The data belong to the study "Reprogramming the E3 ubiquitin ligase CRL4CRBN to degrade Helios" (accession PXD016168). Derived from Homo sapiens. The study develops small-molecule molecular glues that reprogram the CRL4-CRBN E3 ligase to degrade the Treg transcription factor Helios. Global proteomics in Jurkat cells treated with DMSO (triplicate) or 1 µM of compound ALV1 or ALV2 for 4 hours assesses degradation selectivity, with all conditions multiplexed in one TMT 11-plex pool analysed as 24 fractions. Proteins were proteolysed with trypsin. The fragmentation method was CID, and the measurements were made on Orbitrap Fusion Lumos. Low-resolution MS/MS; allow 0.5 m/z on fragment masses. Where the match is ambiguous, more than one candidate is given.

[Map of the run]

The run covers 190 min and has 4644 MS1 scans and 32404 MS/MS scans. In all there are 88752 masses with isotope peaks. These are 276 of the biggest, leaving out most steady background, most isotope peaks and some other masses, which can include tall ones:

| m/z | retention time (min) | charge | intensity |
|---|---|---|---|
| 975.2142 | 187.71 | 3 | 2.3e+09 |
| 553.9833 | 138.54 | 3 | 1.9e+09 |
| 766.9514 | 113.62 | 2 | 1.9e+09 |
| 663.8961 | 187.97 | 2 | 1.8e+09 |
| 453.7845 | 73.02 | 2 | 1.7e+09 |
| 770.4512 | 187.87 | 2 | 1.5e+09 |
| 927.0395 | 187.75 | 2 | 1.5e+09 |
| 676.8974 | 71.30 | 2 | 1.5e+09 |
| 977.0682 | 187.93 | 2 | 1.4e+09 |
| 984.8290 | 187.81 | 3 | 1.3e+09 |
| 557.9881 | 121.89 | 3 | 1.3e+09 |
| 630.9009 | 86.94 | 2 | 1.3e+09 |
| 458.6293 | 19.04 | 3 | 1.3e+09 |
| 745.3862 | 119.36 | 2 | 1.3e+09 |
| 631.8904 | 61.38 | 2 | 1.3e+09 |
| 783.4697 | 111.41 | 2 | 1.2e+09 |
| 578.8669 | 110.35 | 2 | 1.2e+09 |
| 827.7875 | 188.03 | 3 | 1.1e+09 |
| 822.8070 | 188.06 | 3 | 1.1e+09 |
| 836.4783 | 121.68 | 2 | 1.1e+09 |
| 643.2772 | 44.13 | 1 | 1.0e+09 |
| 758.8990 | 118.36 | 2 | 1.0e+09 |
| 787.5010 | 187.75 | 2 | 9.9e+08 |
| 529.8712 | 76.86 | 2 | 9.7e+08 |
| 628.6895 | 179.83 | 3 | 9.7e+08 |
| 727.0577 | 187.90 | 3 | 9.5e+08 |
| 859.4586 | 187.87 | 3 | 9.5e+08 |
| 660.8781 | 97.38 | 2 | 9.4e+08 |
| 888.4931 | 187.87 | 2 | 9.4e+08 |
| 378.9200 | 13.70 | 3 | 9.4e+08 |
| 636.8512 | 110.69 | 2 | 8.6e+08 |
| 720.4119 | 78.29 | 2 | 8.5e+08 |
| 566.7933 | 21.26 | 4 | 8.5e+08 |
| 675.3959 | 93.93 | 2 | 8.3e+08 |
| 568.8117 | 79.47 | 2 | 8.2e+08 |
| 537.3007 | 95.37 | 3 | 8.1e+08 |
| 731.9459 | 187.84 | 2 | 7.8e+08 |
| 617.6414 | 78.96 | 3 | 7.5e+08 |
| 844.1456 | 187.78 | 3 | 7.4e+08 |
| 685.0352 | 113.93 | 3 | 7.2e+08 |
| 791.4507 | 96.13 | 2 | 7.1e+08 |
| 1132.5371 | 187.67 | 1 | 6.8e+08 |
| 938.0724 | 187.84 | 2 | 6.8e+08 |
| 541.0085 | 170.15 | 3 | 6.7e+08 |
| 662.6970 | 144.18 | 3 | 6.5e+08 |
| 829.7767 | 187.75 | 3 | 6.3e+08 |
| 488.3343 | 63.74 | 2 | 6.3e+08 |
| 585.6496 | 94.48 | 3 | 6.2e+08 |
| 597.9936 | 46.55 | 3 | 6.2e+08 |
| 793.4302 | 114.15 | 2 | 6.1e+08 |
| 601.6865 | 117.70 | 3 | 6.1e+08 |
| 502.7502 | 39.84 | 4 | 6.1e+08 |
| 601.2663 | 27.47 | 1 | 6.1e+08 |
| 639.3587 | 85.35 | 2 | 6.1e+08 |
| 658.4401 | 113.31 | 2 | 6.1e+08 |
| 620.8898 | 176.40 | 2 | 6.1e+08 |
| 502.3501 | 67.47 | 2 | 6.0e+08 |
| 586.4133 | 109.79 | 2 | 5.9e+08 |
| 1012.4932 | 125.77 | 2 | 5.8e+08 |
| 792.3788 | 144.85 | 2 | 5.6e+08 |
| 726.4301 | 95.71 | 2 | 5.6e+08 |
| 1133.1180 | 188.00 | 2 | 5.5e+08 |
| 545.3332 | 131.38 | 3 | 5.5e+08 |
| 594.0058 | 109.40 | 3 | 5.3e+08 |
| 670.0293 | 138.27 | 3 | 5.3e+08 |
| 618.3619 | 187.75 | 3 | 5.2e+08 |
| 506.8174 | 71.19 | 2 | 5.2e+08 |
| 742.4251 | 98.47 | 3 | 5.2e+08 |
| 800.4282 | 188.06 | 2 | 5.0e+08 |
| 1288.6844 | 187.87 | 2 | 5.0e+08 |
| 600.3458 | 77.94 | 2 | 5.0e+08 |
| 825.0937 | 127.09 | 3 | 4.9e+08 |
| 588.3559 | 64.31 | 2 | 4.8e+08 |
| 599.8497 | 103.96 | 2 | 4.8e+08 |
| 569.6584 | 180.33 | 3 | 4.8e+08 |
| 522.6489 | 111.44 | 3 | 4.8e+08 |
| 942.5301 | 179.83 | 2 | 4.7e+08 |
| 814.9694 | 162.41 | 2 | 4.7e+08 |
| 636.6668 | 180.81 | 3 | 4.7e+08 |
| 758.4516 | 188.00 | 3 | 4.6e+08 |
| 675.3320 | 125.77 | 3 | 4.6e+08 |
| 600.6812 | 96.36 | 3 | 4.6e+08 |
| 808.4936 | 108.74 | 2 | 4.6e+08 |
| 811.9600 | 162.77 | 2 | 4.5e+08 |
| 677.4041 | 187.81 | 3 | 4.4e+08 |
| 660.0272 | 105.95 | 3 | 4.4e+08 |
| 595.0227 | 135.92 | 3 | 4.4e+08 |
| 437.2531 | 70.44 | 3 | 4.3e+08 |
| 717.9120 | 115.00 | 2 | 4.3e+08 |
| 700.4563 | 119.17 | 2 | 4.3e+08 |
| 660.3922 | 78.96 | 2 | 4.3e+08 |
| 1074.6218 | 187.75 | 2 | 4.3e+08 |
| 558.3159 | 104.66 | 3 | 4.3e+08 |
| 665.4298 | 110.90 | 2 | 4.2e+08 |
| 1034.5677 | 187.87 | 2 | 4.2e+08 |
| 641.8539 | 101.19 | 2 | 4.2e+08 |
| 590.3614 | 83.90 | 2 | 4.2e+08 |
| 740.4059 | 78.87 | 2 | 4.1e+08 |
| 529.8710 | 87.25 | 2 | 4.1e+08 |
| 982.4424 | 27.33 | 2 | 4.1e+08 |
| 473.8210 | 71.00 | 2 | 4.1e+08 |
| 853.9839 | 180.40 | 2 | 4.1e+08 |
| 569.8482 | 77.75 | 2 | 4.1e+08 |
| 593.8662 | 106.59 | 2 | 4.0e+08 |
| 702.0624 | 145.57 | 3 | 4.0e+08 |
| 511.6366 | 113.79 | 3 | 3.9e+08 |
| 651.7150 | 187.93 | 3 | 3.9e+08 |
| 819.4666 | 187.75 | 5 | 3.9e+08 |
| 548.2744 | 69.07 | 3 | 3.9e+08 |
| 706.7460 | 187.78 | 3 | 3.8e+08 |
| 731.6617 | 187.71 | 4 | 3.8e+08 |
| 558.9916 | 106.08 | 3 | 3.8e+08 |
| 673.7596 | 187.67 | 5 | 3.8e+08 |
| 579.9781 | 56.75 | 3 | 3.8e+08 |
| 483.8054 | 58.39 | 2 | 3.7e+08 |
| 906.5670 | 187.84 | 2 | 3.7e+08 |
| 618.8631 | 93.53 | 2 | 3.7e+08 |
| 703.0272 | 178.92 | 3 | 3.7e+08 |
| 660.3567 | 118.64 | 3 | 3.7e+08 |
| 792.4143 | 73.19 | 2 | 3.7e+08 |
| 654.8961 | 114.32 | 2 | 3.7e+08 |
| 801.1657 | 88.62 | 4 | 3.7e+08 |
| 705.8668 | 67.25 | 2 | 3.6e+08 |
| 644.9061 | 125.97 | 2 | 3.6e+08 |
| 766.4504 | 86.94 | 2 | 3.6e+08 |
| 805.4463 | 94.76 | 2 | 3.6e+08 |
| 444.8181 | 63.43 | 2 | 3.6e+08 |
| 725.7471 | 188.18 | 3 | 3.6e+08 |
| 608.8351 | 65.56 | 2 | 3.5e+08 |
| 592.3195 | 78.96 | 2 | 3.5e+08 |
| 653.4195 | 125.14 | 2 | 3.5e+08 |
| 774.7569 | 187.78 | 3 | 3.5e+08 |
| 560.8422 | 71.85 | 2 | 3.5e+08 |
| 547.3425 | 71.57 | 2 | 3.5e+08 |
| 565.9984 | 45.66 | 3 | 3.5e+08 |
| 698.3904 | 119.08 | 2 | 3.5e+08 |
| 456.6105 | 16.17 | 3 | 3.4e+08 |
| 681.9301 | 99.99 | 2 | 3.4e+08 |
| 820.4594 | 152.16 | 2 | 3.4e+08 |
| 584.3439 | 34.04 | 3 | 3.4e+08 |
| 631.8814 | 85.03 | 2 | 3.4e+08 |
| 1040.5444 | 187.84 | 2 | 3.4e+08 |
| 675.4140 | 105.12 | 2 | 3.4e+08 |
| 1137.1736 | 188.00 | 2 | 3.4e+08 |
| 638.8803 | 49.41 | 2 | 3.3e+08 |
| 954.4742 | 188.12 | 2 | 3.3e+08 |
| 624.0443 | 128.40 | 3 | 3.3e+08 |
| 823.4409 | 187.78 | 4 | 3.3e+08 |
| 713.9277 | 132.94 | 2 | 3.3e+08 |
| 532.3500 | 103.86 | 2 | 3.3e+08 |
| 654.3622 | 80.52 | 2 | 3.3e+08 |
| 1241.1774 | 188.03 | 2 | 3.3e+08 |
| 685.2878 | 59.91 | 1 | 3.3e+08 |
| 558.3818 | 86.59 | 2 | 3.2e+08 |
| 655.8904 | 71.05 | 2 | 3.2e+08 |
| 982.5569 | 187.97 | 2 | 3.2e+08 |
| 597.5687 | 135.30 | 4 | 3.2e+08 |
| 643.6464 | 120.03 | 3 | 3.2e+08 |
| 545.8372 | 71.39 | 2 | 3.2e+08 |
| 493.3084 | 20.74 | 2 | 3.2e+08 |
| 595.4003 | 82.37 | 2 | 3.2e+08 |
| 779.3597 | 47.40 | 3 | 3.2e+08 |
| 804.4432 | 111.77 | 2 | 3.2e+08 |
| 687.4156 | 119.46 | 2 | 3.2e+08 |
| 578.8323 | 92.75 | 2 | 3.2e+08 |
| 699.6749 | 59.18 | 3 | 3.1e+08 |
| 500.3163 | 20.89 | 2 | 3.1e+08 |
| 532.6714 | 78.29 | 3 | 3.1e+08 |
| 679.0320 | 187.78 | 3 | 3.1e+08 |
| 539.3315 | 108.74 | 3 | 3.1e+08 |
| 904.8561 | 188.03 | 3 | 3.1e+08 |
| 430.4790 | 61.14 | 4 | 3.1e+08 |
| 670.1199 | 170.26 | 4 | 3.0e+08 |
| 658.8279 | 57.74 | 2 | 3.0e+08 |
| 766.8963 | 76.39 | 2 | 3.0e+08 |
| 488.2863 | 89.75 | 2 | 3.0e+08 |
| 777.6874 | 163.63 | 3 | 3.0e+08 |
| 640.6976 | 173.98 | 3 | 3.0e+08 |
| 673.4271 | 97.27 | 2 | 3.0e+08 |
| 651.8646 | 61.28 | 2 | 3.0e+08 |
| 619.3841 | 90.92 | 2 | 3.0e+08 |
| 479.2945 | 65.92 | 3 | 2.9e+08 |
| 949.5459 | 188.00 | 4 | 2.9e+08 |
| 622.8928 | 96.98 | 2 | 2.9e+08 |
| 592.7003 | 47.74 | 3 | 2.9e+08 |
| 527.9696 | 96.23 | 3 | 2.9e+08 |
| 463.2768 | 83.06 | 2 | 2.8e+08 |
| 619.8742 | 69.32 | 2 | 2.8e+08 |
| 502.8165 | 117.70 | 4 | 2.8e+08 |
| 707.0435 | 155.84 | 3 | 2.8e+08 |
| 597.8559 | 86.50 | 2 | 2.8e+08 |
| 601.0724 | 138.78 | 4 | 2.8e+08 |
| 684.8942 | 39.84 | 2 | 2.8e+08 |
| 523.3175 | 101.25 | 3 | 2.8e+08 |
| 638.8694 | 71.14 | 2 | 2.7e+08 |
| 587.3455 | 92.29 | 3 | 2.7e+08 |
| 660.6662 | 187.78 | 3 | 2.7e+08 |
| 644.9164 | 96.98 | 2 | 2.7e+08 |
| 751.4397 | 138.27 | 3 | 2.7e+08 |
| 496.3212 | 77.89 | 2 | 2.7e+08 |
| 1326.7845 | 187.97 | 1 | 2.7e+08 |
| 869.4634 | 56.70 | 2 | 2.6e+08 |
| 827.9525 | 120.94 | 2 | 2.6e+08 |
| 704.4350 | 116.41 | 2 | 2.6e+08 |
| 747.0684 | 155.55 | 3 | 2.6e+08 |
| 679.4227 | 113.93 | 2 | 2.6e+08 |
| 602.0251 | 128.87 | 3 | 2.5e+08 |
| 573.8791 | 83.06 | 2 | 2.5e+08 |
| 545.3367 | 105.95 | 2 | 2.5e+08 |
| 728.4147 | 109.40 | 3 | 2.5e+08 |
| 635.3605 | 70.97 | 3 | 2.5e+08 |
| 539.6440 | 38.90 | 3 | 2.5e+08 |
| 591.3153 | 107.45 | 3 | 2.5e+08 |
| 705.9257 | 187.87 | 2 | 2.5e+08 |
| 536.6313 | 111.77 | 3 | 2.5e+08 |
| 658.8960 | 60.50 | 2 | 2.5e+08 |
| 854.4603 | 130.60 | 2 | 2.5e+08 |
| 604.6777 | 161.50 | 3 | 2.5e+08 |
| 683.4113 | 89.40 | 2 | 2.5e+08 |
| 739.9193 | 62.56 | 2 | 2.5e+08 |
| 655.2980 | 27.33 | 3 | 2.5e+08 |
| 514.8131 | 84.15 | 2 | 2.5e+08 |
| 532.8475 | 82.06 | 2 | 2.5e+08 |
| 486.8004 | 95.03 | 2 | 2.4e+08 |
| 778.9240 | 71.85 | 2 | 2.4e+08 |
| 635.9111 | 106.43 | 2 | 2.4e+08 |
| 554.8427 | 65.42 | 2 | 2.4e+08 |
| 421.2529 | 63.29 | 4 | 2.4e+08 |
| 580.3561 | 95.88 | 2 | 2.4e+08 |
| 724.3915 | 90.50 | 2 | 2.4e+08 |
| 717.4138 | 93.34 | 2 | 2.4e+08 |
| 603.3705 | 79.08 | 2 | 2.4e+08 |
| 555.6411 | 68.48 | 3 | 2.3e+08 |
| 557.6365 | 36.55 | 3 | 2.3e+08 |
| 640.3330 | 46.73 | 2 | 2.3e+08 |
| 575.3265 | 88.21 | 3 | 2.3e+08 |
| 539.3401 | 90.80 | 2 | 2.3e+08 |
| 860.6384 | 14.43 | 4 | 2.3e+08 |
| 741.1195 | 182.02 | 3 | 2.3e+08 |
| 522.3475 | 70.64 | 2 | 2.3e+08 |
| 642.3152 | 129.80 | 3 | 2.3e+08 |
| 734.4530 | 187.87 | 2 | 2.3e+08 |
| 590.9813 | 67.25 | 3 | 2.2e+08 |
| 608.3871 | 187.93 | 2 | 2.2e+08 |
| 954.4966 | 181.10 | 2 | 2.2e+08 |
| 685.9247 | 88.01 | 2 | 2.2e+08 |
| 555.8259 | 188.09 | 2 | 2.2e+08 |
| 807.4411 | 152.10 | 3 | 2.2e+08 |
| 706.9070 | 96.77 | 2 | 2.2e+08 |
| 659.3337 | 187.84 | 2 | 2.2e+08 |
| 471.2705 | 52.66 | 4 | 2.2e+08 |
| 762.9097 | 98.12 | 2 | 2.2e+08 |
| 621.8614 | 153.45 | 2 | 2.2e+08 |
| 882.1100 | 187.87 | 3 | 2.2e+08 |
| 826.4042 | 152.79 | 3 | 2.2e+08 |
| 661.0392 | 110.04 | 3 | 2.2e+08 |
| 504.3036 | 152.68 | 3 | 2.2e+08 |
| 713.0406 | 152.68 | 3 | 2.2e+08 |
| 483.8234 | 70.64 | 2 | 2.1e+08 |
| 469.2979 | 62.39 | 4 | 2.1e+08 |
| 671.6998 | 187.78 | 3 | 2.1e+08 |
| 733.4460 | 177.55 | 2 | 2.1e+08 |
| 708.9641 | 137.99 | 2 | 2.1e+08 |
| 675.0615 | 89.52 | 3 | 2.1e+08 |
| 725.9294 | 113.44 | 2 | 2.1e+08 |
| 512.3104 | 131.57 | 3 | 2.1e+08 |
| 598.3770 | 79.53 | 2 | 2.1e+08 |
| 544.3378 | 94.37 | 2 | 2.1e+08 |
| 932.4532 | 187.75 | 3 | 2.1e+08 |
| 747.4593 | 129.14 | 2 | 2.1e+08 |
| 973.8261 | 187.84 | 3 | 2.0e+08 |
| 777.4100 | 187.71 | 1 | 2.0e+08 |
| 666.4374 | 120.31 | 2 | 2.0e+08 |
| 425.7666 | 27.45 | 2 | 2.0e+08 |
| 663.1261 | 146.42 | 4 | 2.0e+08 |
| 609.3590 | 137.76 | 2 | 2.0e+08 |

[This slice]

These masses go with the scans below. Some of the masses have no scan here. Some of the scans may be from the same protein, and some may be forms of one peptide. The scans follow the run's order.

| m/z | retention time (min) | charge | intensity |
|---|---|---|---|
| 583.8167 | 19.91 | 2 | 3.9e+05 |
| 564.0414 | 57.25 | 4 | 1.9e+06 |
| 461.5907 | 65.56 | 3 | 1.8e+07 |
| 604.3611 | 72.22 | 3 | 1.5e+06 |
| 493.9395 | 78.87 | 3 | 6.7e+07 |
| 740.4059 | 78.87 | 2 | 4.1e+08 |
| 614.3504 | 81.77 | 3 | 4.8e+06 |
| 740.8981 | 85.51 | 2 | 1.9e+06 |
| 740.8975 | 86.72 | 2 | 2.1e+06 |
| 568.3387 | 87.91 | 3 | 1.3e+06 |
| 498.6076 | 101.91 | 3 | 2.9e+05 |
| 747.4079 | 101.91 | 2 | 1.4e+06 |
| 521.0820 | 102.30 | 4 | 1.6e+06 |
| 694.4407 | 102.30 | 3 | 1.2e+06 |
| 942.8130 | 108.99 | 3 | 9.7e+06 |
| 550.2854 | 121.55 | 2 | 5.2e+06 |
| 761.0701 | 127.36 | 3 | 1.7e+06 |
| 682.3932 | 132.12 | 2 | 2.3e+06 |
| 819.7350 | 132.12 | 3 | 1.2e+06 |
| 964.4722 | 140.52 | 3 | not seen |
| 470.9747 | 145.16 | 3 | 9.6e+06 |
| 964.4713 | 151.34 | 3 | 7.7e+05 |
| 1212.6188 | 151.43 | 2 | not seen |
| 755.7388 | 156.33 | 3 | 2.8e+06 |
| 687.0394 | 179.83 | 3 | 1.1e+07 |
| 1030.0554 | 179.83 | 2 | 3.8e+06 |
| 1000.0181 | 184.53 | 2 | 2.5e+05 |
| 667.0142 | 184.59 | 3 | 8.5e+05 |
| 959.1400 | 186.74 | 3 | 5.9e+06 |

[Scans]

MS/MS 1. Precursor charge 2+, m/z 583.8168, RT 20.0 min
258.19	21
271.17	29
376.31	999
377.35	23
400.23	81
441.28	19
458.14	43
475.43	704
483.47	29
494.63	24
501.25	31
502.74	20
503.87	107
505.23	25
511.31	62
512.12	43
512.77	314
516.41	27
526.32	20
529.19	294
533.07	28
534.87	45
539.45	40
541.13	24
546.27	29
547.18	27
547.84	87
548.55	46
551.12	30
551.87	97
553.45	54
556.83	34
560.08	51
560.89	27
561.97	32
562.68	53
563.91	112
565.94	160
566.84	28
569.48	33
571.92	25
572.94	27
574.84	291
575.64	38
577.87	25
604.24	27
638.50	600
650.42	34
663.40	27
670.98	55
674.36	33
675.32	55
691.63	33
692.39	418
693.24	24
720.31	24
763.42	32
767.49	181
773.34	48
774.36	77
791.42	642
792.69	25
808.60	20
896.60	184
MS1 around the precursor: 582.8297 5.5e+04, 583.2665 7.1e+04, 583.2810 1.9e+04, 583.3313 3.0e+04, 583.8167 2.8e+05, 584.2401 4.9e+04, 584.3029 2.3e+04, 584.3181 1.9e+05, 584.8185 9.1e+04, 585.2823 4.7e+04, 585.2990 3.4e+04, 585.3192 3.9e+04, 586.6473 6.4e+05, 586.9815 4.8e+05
Peak annotations:
ion	m/z
y1	376.31
y2	475.43
y3	638.50
y4	767.49
y5	896.60
y6++	512.77
b3	271.17
b4	400.23
b5	529.19
b6	692.39
b7	791.42
y6-H2O++	503.87
b5-H2O	511.31
b6-H2O	674.36
b6-NH3	675.32
b7-H2O	773.34
b7-NH3	774.36
a5	501.25
a7	763.42
precursor-H2O++	574.84
y1 M+1	377.35
b6 M+1	693.24
Candidates:
#1 AAQEEYVK(tmt): confident

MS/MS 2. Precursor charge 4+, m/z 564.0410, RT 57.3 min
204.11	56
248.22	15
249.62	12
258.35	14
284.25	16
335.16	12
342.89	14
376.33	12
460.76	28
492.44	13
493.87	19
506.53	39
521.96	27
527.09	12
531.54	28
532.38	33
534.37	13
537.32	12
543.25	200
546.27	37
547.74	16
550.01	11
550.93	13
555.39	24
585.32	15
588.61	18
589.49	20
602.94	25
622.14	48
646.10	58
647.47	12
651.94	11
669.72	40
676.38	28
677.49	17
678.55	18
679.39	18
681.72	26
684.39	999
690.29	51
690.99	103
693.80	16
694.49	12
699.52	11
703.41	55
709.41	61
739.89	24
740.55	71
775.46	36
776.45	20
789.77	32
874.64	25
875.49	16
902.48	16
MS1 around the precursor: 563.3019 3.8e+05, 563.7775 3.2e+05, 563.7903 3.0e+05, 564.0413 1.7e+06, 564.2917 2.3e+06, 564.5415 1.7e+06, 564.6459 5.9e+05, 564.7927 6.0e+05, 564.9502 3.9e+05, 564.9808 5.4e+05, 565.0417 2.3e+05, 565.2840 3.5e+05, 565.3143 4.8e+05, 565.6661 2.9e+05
Peak annotations:
ion	m/z
y9++	622.14
y11++	739.89
y12++	789.77
b4	676.38
b5	775.46
b6	874.64
b7++	506.53
b5 M+1	776.45
b6 M+1	875.49
Candidates:
#1 (tmt)-GQTC(cam)VVHYTGMLEDGK(tmt): probable

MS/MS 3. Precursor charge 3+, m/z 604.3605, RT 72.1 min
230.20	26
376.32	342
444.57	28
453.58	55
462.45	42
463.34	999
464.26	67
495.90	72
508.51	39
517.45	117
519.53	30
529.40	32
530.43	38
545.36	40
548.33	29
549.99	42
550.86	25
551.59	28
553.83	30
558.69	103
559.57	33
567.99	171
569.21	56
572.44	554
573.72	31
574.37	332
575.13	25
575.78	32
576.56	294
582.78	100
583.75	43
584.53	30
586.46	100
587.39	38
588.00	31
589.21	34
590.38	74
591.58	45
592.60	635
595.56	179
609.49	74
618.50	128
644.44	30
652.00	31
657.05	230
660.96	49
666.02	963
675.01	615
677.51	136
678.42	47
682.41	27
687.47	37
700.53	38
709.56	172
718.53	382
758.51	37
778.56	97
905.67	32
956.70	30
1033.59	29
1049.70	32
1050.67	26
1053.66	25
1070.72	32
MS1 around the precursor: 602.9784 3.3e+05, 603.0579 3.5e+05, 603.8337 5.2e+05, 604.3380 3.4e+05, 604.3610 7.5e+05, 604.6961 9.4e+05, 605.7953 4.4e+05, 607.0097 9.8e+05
Peak annotations:
ion	m/z
y1	376.32
y2	463.34
y3	576.56
y4	677.51
y5	778.56
y7	1053.66
b2++	230.20
b4	687.47
b5	758.51
b6	905.67
b7	1033.59
b7++	517.45
b8++	567.99
b10++	675.01
b11++	718.53
b10-H2O++	666.02
b11-H2O++	709.56
a3	530.43
b9++ or y9-H2O++	618.50
y2 M+1	464.26
y4 M+1	678.42
Candidates:
#1 TK(tmt)VEAFQTTISK(tmt): confident

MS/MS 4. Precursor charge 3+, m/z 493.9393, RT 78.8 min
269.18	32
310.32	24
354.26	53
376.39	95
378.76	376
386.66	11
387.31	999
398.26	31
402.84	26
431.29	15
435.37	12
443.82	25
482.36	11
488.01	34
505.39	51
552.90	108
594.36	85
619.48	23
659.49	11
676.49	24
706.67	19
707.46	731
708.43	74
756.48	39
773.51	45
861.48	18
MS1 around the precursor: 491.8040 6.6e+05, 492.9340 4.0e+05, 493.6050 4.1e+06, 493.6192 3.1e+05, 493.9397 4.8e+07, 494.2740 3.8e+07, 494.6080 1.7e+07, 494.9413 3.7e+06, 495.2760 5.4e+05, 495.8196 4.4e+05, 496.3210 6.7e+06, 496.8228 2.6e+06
Peak annotations:
ion	m/z
y1	376.39
y2	505.39
y3	619.48
y3++	310.32
y4	676.49
y5	773.51
y5++	387.31
y6++	443.82
b3	594.36
b4	707.46
b4++	354.26
b5++	402.84
b6	861.48
b8++	552.90
y5-NH3	756.48
precursor-H2O+++	488.01
b4 M+1	708.43
Candidates:
#1 (tmt)-C(cam)GFLPGNEK(tmt): confident

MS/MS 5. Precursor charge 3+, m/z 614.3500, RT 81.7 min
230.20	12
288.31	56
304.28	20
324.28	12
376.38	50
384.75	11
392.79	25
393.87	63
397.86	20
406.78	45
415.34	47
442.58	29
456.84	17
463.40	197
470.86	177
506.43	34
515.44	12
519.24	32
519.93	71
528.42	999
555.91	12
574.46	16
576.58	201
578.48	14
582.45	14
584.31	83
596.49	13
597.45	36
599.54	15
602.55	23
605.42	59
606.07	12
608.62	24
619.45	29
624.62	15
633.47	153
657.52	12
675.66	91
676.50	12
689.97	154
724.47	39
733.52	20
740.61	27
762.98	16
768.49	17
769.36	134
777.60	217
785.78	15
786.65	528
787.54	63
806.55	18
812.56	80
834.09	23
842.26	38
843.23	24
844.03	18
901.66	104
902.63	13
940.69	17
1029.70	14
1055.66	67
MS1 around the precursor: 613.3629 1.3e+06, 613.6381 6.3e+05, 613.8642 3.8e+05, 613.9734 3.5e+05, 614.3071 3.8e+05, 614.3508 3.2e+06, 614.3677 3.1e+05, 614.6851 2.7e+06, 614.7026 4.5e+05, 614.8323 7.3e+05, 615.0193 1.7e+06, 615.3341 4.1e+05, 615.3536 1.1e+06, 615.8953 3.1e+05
Peak annotations:
ion	m/z
y1	376.38
y2	463.40
y3	576.58
y5	786.65
y5++	393.87
y6	901.66
y7	1029.70
y8++	584.31
b4	675.66
b5	812.56
b5++	406.78
b6++	470.86
b7	1055.66
b7++	528.42
b9++	633.47
b10++	689.97
b11++	733.52
y6-H2O++	442.58
y7-H2O++	506.43
b11-H2O++	724.47
b4 M+1	676.50
y5 M+1	787.54
y6 M+1	902.63
Candidates:
#1 (tmt)-IC(cam)ATHQDPLLSK(tmt): confident

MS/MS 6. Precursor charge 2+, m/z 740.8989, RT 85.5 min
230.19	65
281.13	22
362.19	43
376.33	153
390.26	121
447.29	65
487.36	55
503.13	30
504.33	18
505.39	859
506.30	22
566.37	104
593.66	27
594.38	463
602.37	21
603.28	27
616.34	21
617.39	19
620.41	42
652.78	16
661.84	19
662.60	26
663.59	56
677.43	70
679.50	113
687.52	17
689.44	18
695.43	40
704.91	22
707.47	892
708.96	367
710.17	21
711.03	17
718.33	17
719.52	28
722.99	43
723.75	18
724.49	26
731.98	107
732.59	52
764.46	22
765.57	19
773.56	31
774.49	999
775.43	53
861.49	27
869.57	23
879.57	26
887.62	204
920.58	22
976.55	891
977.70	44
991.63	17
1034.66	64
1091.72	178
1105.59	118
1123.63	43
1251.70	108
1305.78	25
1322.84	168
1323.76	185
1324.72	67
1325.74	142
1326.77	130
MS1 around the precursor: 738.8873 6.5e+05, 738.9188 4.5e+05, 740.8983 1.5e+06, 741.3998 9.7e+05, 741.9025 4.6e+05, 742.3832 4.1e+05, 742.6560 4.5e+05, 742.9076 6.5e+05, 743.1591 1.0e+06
Against scan 4, this peptide measures about 0.99 Da heavier. Recurring here: scan 4's b3, b4, b6, y1 and y2.
Peak annotations:
ion	m/z
y1	376.33
y2	505.39
y3	620.41
y4	677.43
y5	774.49
y6	887.62
y7	1034.66
y8	1091.72
b1	390.26
b2	447.29
b3	594.38
b4	707.47
b6	861.49
b7	976.55
b8	1105.59
y2-H2O	487.36
y3-H2O	602.37
y6-H2O	869.57
b4-H2O	689.44
a1	362.19
a3	566.37
a4	679.50
precursor-H2O++	731.98
y2 M+1	506.30
y5 M+1	775.43
b7 M+1	977.70
Candidates:
#1 (tmt)-C(cam)GFLPGN(deam)EK(tmt): confident

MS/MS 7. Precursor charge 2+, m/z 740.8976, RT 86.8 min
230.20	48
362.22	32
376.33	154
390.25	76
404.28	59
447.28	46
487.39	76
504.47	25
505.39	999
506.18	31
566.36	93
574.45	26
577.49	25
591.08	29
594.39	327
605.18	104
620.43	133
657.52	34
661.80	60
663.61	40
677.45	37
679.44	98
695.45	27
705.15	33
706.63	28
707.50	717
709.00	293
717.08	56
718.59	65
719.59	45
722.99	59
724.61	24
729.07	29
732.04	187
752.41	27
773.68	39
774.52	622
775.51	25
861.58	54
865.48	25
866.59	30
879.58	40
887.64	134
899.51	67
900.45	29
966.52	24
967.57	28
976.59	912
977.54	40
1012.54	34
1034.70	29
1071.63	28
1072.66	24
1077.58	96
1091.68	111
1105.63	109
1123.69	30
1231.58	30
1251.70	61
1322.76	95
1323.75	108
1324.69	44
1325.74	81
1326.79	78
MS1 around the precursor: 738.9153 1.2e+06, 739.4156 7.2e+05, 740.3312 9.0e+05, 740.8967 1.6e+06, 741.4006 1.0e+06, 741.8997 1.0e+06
The same precursor as scan 6. Shared peaks include that scan's y1, y2, y3, y4, y5, y6, y7 and y8.
Peak annotations:
ion	m/z
y1	376.33
y2	505.39
y3	620.43
y4	677.45
y5	774.52
y6	887.64
y7	1034.70
y8	1091.68
b1	390.25
b2	447.28
b3	594.39
b4	707.50
b6	861.58
b7	976.59
b8	1105.63
y2-H2O	487.39
a1	362.22
a3	566.36
a4	679.44
a8	1077.58
precursor-H2O++	732.04
y5 M+1	775.51
b7 M+1	977.54
Candidates:
#1 (tmt)-C(cam)GFLPGN(deam)EK(tmt): confident

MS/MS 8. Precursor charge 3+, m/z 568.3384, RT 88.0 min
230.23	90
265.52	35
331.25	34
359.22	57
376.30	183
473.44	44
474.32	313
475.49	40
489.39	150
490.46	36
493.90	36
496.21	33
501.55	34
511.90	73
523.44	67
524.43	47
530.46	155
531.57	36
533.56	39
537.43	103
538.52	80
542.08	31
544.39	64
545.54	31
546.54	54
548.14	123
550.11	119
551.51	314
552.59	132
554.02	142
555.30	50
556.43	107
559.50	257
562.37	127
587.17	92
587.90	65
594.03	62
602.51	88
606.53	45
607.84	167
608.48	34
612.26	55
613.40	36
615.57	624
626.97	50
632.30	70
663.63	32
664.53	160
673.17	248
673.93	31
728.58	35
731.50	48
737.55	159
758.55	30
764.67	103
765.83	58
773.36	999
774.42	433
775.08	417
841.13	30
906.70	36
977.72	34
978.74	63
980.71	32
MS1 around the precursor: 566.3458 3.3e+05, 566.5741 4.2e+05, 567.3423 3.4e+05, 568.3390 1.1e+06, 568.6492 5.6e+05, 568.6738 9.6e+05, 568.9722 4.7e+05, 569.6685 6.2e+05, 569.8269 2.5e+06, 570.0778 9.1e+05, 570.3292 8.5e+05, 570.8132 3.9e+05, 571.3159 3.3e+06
Peak annotations: none
Candidates: unidentified

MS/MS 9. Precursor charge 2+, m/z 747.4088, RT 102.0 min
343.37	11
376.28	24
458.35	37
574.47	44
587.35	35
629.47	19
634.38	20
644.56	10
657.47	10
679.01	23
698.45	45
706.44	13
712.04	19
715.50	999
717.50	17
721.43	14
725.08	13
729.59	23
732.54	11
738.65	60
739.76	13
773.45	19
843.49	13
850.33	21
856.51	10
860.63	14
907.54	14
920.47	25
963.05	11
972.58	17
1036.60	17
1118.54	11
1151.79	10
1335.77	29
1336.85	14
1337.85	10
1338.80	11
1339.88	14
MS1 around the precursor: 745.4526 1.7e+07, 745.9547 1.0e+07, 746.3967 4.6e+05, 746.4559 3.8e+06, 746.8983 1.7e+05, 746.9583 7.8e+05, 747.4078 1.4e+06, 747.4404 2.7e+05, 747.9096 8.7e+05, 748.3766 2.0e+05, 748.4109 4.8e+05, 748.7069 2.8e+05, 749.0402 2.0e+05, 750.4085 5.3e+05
Peak annotations:
ion	m/z
y1	376.28
y3	574.47
b2	458.35
b3	587.35
b4	773.45
b5	920.47
b7	1118.54
precursor-H2O++	738.65
Candidates:
#1 (tmt)-LDEWM(ox)PTK(tmt): probable

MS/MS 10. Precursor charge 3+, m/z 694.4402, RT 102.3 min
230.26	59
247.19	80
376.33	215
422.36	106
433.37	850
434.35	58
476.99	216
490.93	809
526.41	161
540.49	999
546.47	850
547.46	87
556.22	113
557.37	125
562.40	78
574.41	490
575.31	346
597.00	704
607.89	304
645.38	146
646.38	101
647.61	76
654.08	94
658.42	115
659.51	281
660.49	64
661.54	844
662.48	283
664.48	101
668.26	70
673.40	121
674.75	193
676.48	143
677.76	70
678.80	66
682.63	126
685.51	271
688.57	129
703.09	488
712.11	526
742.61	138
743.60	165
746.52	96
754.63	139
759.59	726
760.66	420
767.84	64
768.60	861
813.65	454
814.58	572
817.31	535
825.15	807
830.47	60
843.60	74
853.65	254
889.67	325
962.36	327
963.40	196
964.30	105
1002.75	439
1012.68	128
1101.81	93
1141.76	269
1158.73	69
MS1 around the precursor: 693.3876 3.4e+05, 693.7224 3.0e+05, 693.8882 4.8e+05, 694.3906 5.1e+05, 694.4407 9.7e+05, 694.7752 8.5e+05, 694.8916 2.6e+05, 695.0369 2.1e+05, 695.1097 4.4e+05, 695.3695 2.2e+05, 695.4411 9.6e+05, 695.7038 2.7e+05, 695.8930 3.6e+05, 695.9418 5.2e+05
Peak annotations:
ion	m/z
y1	376.33
y2	433.37
y3	546.47
y4	659.51
y6	889.67
y7	1002.75
y8	1101.81
b3	843.60
b3++	422.36
b4++	490.93
b5++	540.49
b6++	597.00
b7++	661.54
b8++	712.11
b9++	768.60
b10++	825.15
b11++	853.65
y5-H2O	742.61
y5-NH3	743.60
b8-H2O++	703.09
b9-H2O++	759.59
precursor-H2O+++	688.57
y2 M+1	434.35
y3 M+1	547.46
y4 M+1	660.49
Candidates:
#1 (tmt)-K(tmt)QQHVIETLIGK(tmt): confident

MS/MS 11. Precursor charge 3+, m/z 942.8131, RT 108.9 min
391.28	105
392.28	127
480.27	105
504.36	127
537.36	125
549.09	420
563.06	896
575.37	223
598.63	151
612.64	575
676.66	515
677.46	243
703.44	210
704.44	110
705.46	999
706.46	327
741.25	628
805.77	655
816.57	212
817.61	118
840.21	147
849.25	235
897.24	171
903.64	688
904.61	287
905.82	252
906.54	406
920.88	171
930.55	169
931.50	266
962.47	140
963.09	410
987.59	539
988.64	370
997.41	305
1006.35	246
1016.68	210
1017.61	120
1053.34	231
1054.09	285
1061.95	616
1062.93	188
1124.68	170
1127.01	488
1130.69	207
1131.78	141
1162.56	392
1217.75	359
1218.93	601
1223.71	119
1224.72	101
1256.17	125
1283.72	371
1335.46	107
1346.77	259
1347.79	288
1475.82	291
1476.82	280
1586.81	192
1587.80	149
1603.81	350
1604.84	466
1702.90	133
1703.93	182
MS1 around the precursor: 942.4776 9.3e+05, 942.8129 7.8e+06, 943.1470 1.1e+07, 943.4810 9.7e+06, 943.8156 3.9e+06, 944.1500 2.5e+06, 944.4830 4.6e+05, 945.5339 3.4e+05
Peak annotations:
ion	m/z
y3	391.28
y4	504.36
y5	575.37
y6	703.44
y7	816.57
y8	903.64
y9	1016.68
y10	1130.69
y11	1217.75
y12	1346.77
y13	1475.82
y14	1603.81
y15	1702.90
y16++	920.88
y20++	1061.95
b2	480.27
b3	537.36
b5	705.46
b8	930.55
b9	987.59
b10	1124.68
b10++	563.06
b11	1223.71
b11++	612.64
b12++	676.66
b13++	741.25
b14++	805.77
b15++	849.25
b17++	962.47
b18++	1006.35
b20++	1127.01
b21++	1162.56
b22++	1218.93
y14-NH3	1586.81
b15-H2O++	840.21
b16-H2O++	897.24
y6 M+1	704.44
b5 M+1	706.46
y7 M+1	817.61
y8 M+1	904.61
b9 M+1	988.64
y9 M+1	1017.61
y10 M+1	1131.78
b11 M+1	1224.72
y13 M+1	1476.82
y14-NH3 M+1	1587.80
Candidates:
#1 (tmt)-SYGPAPGAGHVQEESNLSLQALESR: confident

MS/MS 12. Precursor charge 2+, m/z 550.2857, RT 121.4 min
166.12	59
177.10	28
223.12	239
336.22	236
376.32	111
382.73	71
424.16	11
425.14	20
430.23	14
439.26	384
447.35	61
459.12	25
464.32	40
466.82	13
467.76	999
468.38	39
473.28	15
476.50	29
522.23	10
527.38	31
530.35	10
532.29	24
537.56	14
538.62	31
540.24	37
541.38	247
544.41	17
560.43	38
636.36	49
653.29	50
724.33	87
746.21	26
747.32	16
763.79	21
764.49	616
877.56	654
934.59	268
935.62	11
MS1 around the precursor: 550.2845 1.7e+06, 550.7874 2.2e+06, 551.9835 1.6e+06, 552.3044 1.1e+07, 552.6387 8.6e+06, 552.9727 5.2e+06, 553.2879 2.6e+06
Peak annotations:
ion	m/z
y1	166.12
y2	223.12
y3	336.22
y4	464.32
b2	473.28
b3	636.36
b4	764.49
b5	877.56
b6	934.59
y4-NH3	447.35
y6-H2O	724.33
precursor-H2O++	541.38
b6 M+1	935.62
Candidates:
#1 (tmt)-QDYQLGF: confident

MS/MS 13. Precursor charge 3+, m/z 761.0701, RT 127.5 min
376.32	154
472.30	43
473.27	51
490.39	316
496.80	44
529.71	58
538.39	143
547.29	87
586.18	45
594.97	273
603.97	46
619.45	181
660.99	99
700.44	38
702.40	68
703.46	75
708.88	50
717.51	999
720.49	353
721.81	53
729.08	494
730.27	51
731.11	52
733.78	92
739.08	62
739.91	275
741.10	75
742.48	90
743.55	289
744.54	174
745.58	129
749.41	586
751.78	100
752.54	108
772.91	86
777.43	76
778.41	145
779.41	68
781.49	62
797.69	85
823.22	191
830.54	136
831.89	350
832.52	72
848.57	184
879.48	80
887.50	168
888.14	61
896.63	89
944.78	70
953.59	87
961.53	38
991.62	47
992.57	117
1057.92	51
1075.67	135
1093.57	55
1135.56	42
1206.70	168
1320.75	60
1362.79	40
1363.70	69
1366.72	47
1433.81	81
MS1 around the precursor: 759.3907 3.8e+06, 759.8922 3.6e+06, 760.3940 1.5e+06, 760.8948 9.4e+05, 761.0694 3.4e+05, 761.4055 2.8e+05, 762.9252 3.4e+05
Peak annotations:
ion	m/z
y1	376.32
y2	490.39
y3	619.45
y4	720.49
y5	848.57
y7	1075.67
b5	879.48
b6	992.57
b7	1093.57
b7++	547.29
b8	1206.70
b8++	603.97
b9	1320.75
b9++	660.99
b10	1433.81
b10++	717.51
b11++	781.49
b12++	831.89
b14++	953.59
y4-NH3	703.46
b12-H2O++	823.22
y7++ or b7-H2O++	538.39
y8++ or b8-H2O++	594.97
y5-H2O or y12-H2O++	830.54
b13-H2O++ or y13-H2O++	887.50
b13++ or y13++	896.63
Candidates:
#1 (tmt)-MENM(ox)QLTLNLQTENK(tmt): likely
#2 (tmt)-M(ox)ENMQLTLNLQTENK(tmt): unlikely
The fragments leave the site open.

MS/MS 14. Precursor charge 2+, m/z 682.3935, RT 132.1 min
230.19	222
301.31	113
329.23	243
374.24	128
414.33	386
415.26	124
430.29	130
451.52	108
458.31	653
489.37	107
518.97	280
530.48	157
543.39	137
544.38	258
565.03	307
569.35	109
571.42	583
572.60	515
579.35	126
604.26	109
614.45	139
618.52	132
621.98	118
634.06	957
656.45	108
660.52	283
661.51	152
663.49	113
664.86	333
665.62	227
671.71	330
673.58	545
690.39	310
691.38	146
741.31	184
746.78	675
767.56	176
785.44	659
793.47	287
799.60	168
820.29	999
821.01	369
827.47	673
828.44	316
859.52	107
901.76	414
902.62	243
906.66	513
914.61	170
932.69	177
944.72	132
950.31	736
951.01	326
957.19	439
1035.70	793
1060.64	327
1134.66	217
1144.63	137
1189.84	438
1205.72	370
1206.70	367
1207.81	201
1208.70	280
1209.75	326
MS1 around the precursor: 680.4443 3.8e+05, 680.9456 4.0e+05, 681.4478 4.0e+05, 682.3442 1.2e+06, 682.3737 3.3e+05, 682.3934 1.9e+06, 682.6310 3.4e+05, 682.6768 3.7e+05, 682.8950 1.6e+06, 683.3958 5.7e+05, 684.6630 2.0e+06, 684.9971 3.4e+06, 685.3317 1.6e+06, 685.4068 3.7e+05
Peak annotations:
ion	m/z
y4	579.35
y6	793.47
y7	906.66
y8	1035.70
b1	329.23
b2	458.31
b3	571.42
b5	785.44
b6	932.69
b7	1060.64
b8	1189.84
b5-H2O	767.56
b6-H2O	914.61
a1	301.31
a2	430.29
a3	543.39
precursor-H2O++	673.58
Candidates:
#1 (tmt)-VELLTFQER: confident

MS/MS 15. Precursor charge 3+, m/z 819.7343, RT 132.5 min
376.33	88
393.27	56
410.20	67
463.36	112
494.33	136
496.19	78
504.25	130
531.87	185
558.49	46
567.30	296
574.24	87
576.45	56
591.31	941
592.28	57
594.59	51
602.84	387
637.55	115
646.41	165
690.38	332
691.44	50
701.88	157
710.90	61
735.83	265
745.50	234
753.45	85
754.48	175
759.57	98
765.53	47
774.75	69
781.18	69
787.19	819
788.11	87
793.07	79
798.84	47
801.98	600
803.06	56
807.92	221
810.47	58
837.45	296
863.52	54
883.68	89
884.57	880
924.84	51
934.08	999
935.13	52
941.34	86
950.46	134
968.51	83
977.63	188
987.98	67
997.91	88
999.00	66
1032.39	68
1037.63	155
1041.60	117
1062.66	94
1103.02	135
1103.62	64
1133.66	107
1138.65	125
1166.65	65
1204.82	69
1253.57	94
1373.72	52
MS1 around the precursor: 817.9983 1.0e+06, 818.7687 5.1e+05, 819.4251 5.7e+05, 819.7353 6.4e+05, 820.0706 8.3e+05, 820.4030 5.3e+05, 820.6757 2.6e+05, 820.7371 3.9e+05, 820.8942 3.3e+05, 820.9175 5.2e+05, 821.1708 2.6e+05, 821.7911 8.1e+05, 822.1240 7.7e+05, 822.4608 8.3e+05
Peak annotations:
ion	m/z
y4	504.25
y5	591.31
y6	690.38
y7	837.45
y8	950.46
y9	1037.63
y10	1166.65
y11	1253.57
b1	393.27
b2	494.33
b6	863.52
b9	1062.66
b9++	531.87
b10	1133.66
b10++	567.30
b11++	602.84
b12++	646.41
b13++	710.90
b14++	754.48
b16++	884.57
b18++	977.63
b20++	1103.02
b21++	1138.65
y5-NH3	574.24
y15-H2O++	753.45
b12-H2O++	637.55
b13-H2O++	701.88
b14-H2O++	745.50
b15-H2O++	801.98
b18-H2O++	968.51
y19++ or b17++	934.08
y5 M+1	592.28
y6 M+1	691.44
Candidates:
#1 (tmt)-YTPSGQAGAAASESLFVSNHAY: confident

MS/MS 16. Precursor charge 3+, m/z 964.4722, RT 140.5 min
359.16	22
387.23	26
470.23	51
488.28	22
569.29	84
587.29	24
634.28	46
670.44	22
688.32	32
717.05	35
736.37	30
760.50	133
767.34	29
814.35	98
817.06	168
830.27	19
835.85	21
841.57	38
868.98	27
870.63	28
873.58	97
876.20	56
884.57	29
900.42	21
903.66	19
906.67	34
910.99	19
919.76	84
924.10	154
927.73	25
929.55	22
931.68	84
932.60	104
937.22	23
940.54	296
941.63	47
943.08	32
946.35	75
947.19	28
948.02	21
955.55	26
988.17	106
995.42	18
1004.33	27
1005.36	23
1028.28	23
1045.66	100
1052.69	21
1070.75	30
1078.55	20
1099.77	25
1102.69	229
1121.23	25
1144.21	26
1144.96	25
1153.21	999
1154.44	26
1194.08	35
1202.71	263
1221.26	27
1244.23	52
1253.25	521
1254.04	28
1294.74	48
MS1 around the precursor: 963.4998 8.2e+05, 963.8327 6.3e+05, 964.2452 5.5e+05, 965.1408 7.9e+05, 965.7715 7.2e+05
Peak annotations:
ion	m/z
y6	940.54
y11++	760.50
y12++	817.06
y13++	873.58
y14++	924.10
y16++	988.17
y17++	1045.66
y19++	1153.21
y20++	1202.71
y21++	1253.25
b4	387.23
b5	488.28
b6	587.29
b5-H2O	470.23
b6-H2O	569.29
b9-NH3	900.42
y18++ or b21++	1102.69
y6 M+1	941.63
Candidates:
#1 DGDVTVTNDGATILSMM(ox)DVDHQIAK(tmt): possible
#2 DGDVTVTNDGATILSM(ox)MDVDHQIAK(tmt): possible
The fragments leave the site open.

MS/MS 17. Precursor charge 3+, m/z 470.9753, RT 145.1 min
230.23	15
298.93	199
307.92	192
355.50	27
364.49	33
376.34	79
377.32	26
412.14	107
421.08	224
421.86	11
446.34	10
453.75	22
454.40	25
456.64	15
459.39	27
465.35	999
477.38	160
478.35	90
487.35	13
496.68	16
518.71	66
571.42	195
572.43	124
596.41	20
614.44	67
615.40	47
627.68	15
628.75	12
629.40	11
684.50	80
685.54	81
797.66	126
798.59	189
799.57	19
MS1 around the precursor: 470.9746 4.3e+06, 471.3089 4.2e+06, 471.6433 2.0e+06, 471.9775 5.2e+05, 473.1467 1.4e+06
Peak annotations:
ion	m/z
y1	376.34
y2	477.38
y3	614.44
y3++	307.92
y4++	364.49
y5++	421.08
b3	571.42
b4	684.50
b5	797.66
y4-H2O++	355.50
precursor-H2O+++	465.35
y1 M+1	377.32
Candidates:
#1 (tmt)-LLDILHTK(tmt): confident

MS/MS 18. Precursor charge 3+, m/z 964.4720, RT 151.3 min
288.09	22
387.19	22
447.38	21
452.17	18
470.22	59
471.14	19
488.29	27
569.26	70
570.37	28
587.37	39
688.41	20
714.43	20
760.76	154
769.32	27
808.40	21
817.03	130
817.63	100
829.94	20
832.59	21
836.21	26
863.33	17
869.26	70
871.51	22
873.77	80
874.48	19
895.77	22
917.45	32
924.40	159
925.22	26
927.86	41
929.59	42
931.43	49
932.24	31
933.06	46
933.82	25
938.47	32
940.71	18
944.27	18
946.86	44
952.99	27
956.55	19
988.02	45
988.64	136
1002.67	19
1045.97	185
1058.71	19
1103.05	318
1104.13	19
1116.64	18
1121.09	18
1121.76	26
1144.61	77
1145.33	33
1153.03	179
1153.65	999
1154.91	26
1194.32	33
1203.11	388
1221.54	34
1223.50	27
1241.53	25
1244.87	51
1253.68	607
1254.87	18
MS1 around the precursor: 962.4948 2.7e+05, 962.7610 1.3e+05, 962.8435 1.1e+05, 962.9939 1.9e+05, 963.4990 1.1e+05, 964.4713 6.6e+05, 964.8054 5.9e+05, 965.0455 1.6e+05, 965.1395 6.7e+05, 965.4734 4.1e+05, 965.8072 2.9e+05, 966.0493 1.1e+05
Peak annotations:
ion	m/z
y2	447.38
y11++	760.76
y12++	817.03
y14++	924.40
y16++	988.02
y17++	1045.97
y19++	1153.03
b3	288.09
b4	387.19
b5	488.29
b6	587.37
b9	917.45
b5-H2O	470.22
b6-H2O	569.26
b13-H2O	1241.53
b5-H2O M+1	471.14
b6-H2O M+1	570.37
Candidates:
#1 DGDVTVTNDGATILSMM(ox)DVDHQIAK(tmt): possible
#2 DGDVTVTNDGATILSM(ox)MDVDHQIAK(tmt): possible
The fragments leave the site open.

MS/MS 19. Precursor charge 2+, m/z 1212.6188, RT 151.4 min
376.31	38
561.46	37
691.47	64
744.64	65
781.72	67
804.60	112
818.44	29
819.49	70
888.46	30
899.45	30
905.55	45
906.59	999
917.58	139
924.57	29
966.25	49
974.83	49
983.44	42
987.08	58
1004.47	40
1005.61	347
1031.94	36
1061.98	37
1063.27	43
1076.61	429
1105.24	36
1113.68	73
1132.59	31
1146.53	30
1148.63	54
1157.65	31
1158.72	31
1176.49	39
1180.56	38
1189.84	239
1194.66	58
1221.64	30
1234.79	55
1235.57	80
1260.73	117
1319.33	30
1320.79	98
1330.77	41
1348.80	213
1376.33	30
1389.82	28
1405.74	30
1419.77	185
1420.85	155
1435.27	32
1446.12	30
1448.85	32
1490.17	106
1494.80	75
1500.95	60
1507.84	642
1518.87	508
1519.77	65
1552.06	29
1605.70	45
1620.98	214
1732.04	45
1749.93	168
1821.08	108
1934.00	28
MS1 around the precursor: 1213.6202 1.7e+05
Peak annotations:
ion	m/z
y1	376.31
y4	691.47
y5	819.49
y6	906.59
y7	1005.61
y8	1076.61
y9	1189.84
y10	1260.73
y11	1420.85
y12	1507.84
y13	1620.98
y14	1749.93
y15	1821.08
y20++	1113.68
b9	804.60
b10	917.58
b11	1004.47
b13	1235.57
b14	1348.80
b15	1419.77
b16	1518.87
b20	1934.00
y6-H2O	888.46
y14-H2O	1732.04
b10-H2O	899.45
b12-H2O	1146.53
b14-H2O	1330.77
b16-H2O	1500.95
a14	1320.79
b16 M+1	1519.77
Candidates:
#1 VVYGGGAAEISC(cam)ALAVSQEADK(tmt): confident

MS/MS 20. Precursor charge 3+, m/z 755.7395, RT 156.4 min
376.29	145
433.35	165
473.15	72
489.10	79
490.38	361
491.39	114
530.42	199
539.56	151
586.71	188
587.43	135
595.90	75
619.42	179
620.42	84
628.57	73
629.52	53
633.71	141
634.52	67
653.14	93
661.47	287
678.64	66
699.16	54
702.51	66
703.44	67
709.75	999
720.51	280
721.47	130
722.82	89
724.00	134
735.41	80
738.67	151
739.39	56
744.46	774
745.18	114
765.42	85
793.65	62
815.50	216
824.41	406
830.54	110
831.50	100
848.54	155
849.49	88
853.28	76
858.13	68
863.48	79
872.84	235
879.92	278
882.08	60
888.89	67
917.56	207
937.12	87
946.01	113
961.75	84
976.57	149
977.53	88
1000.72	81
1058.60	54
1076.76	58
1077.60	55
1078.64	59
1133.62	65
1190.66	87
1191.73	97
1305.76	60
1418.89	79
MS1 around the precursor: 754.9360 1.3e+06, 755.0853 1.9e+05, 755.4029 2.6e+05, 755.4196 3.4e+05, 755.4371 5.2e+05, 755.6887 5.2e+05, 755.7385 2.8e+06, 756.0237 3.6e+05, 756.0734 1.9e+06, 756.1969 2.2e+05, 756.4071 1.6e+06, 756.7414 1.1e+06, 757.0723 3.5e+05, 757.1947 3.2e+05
Peak annotations:
ion	m/z
y1	376.29
y2	490.38
y3	619.42
y4	720.51
y5	848.54
y6	961.75
b4	735.41
b5	863.48
b6	976.57
b7	1077.60
b7++	539.56
b8	1190.66
b8++	595.90
b9++	653.14
b10++	709.75
b12++	824.41
y4-NH3	703.44
y5-H2O	830.54
y7-NH3	1058.60
b7-H2O++	530.42
y2 M+1	491.39
y3 M+1	620.42
y4 M+1	721.47
y5 M+1	849.49
b6 M+1	977.53
Candidates:
#1 (tmt)-MENMQLTLNLQTENK(tmt): confident

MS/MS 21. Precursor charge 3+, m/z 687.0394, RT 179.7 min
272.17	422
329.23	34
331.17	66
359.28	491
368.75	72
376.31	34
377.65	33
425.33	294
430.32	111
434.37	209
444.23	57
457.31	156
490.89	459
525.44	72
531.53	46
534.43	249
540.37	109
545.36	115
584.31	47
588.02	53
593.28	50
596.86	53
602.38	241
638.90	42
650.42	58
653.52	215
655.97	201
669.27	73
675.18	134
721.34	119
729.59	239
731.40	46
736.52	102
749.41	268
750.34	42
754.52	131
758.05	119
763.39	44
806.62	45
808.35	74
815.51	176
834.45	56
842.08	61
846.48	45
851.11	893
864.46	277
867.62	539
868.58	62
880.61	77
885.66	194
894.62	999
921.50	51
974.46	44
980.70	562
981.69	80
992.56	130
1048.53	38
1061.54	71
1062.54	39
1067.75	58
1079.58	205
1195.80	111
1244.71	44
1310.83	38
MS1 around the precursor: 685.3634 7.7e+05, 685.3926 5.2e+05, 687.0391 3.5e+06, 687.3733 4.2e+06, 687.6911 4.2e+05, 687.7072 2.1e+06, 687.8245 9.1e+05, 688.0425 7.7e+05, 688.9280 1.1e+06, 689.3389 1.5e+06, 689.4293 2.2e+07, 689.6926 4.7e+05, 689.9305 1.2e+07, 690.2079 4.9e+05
Peak annotations:
ion	m/z
y2	272.17
y3	359.28
y4	430.32
y5	545.36
y6	602.38
y7	749.41
y8	864.46
y9	992.56
y10	1079.58
y10++	540.37
y11++	596.86
b2	457.31
b5	754.52
b6	867.62
b6++	434.37
b7	980.70
b7++	490.89
b8	1067.75
b8++	534.43
b9	1195.80
b10	1310.83
b10++	655.97
b11++	729.59
b12++	758.05
b13++	815.51
b14++	851.11
b15++	894.62
y6-H2O	584.31
y7-H2O	731.40
y8-H2O	846.48
y9-H2O	974.46
y10-H2O	1061.54
b5-H2O	736.52
b8-H2O++	525.44
b13-H2O++	806.62
b14-H2O++	842.08
b15-H2O++	885.66
b4 or y12++	653.52
y7 M+1	750.34
b6 M+1	868.58
b7 M+1	981.69
Candidates:
#1 (tmt)-NLPVTIISQDFGDASPR: confident

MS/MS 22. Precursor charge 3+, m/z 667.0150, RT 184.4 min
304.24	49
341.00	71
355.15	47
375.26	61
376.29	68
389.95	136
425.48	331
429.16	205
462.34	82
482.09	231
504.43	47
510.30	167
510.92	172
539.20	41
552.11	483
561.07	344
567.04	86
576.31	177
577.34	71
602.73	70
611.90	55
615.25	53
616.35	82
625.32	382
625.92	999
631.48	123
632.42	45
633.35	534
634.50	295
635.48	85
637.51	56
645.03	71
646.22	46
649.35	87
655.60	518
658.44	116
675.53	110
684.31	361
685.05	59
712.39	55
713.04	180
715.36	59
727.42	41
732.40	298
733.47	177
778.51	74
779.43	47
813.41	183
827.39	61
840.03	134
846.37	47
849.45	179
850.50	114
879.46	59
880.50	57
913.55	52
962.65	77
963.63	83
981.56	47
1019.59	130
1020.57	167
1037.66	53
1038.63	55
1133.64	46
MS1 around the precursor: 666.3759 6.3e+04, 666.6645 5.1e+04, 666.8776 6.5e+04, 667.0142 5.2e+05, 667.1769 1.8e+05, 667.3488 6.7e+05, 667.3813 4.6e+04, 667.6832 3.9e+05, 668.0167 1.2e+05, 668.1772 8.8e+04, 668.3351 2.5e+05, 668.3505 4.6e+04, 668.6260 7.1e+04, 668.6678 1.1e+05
Peak annotations:
ion	m/z
y2	304.24
y3	375.26
y4	462.34
y5	576.31
y6	633.35
y7	732.40
y8	879.46
y10	1037.66
y13++	685.05
b4	631.48
b5	778.51
b5++	389.95
b6	849.45
b6++	425.48
b7	962.65
b8	1019.59
b9++	561.07
b11++	684.31
b12++	712.39
b14++	813.41
y6-H2O	615.25
y6-NH3	616.35
y7-NH3	715.36
y11-NH3	1133.64
y11-H2O++	567.04
b9-H2O++	552.11
b10-H2O++	625.32
b8++ or y10-H2O++	510.30
y5 M+1	577.34
b4 M+1	632.42
y7 M+1	733.47
b5 M+1	779.43
b6 M+1	850.50
Candidates:
#1 (tmt)-C(cam)AAVFALGTFVGNSAER: confident

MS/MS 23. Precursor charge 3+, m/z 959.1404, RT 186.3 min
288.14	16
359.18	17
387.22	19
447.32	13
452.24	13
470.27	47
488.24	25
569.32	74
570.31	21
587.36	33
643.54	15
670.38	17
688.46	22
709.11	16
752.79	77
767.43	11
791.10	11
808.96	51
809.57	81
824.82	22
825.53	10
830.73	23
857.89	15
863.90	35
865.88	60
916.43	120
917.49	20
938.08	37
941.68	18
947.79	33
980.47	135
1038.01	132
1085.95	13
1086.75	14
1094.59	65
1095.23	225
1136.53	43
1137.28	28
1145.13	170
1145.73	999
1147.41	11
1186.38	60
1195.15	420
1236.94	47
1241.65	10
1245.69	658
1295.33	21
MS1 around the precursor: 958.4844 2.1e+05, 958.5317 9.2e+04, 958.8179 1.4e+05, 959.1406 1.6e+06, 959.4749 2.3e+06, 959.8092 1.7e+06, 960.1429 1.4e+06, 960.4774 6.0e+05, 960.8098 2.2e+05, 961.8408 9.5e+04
Peak annotations:
ion	m/z
y12++	808.96
y13++	865.88
y14++	916.43
y16++	980.47
y17++	1038.01
y19++	1145.13
y21+++	830.73
b5	488.24
b6	587.36
b5-H2O	470.27
b6-H2O	569.32
b6-H2O M+1	570.31
Candidates:
#1 DGDVTVTNDGATILSMMDVDHQIAK(tmt): confident

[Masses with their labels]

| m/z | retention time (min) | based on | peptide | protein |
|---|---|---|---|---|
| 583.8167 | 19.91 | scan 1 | AAQEEYVK(tmt) | ALDOA |
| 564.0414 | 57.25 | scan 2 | (tmt)-GQTC(cam)VVHYTGMLEDGK(tmt) | FKBP1A |
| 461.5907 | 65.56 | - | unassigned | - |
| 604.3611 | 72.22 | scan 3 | TK(tmt)VEAFQTTISK(tmt) | PSME2 |
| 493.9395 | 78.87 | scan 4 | (tmt)-C(cam)GFLPGNEK(tmt) | PSME2 |
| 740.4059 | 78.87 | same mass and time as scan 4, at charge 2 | (tmt)-C(cam)GFLPGNEK(tmt) | PSME2 |
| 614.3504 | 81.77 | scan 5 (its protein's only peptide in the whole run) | (tmt)-IC(cam)ATHQDPLLSK(tmt) | CNST (rests on one peptide) |
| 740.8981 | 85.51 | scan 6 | (tmt)-C(cam)GFLPGN(deam)EK(tmt) | PSME2 |
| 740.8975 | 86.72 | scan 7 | (tmt)-C(cam)GFLPGN(deam)EK(tmt) | PSME2 |
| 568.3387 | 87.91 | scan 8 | unassigned | - |
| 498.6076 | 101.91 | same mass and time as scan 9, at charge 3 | (tmt)-LDEWM(ox)PTK(tmt) | MRPL39 |
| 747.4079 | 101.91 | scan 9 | (tmt)-LDEWM(ox)PTK(tmt) | MRPL39 |
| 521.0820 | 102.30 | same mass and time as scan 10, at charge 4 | (tmt)-K(tmt)QQHVIETLIGK(tmt) | CCT5 |
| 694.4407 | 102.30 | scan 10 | (tmt)-K(tmt)QQHVIETLIGK(tmt) | CCT5 |
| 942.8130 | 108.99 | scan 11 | (tmt)-SYGPAPGAGHVQEESNLSLQALESR | AIMP2 |
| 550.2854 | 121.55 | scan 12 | (tmt)-QDYQLGF | AIMP2 |
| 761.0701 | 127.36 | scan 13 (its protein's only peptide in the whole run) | (tmt)-MENM(ox)QLTLNLQTENK(tmt) (site uncertain) | WWP2 (rests on one peptide) |
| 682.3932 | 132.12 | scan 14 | (tmt)-VELLTFQER | CARD11 |
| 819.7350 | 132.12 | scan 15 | (tmt)-YTPSGQAGAAASESLFVSNHAY | ALDOA |
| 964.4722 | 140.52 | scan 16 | DGDVTVTNDGATILSMM(ox)DVDHQIAK(tmt) (site uncertain) | CCT5 |
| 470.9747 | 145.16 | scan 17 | (tmt)-LLDILHTK(tmt) | CARD11 |
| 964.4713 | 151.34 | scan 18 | DGDVTVTNDGATILSMM(ox)DVDHQIAK(tmt) (site uncertain) | CCT5 |
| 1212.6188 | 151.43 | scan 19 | VVYGGGAAEISC(cam)ALAVSQEADK(tmt) | CCT5 |
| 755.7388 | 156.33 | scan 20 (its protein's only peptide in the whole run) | (tmt)-MENMQLTLNLQTENK(tmt) | WWP2 (rests on one peptide) |
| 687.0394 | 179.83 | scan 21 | (tmt)-NLPVTIISQDFGDASPR | CARD11 |
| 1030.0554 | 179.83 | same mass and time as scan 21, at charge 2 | (tmt)-NLPVTIISQDFGDASPR | CARD11 |
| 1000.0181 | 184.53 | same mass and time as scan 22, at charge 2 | (tmt)-C(cam)AAVFALGTFVGNSAER | RPTOR |
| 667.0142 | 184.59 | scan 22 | (tmt)-C(cam)AAVFALGTFVGNSAER | RPTOR |
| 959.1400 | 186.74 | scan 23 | DGDVTVTNDGATILSMMDVDHQIAK(tmt) | CCT5 |

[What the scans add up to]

- Scans 1 and 15: 2 peptides of Fructose-bisphosphate aldolase A (ALDOA, P04075). These scans cover residues 323-330 and 343-364 of its 364 residues.
- Scans 3, 4, 6 and 7: 2 peptides of Proteasome activator complex subunit 2 (PSME2, Q9UL46). These scans cover residues 91-99 and 155-166 of its 239 residues.
- Scans 10, 16, 18, 19 and 23: 3 peptides of T-complex protein 1 subunit epsilon (CCT5, P48643). These scans cover residues 65-89, 418-439 and 502-513 of its 541 residues.
- Scans 11 and 12: 2 peptides of Aminoacyl tRNA synthase complex-interacting multifunctional protein 2 (AIMP2, Q13155). These scans cover residues 34-58 and 179-185 of its 320 residues.
- Scans 14, 17 and 21: 3 peptides of Caspase recruitment domain-containing protein 11 (CARD11, Q9BXL7). These scans cover residues 76-83, 171-179 and 452-468 of its 1154 residues.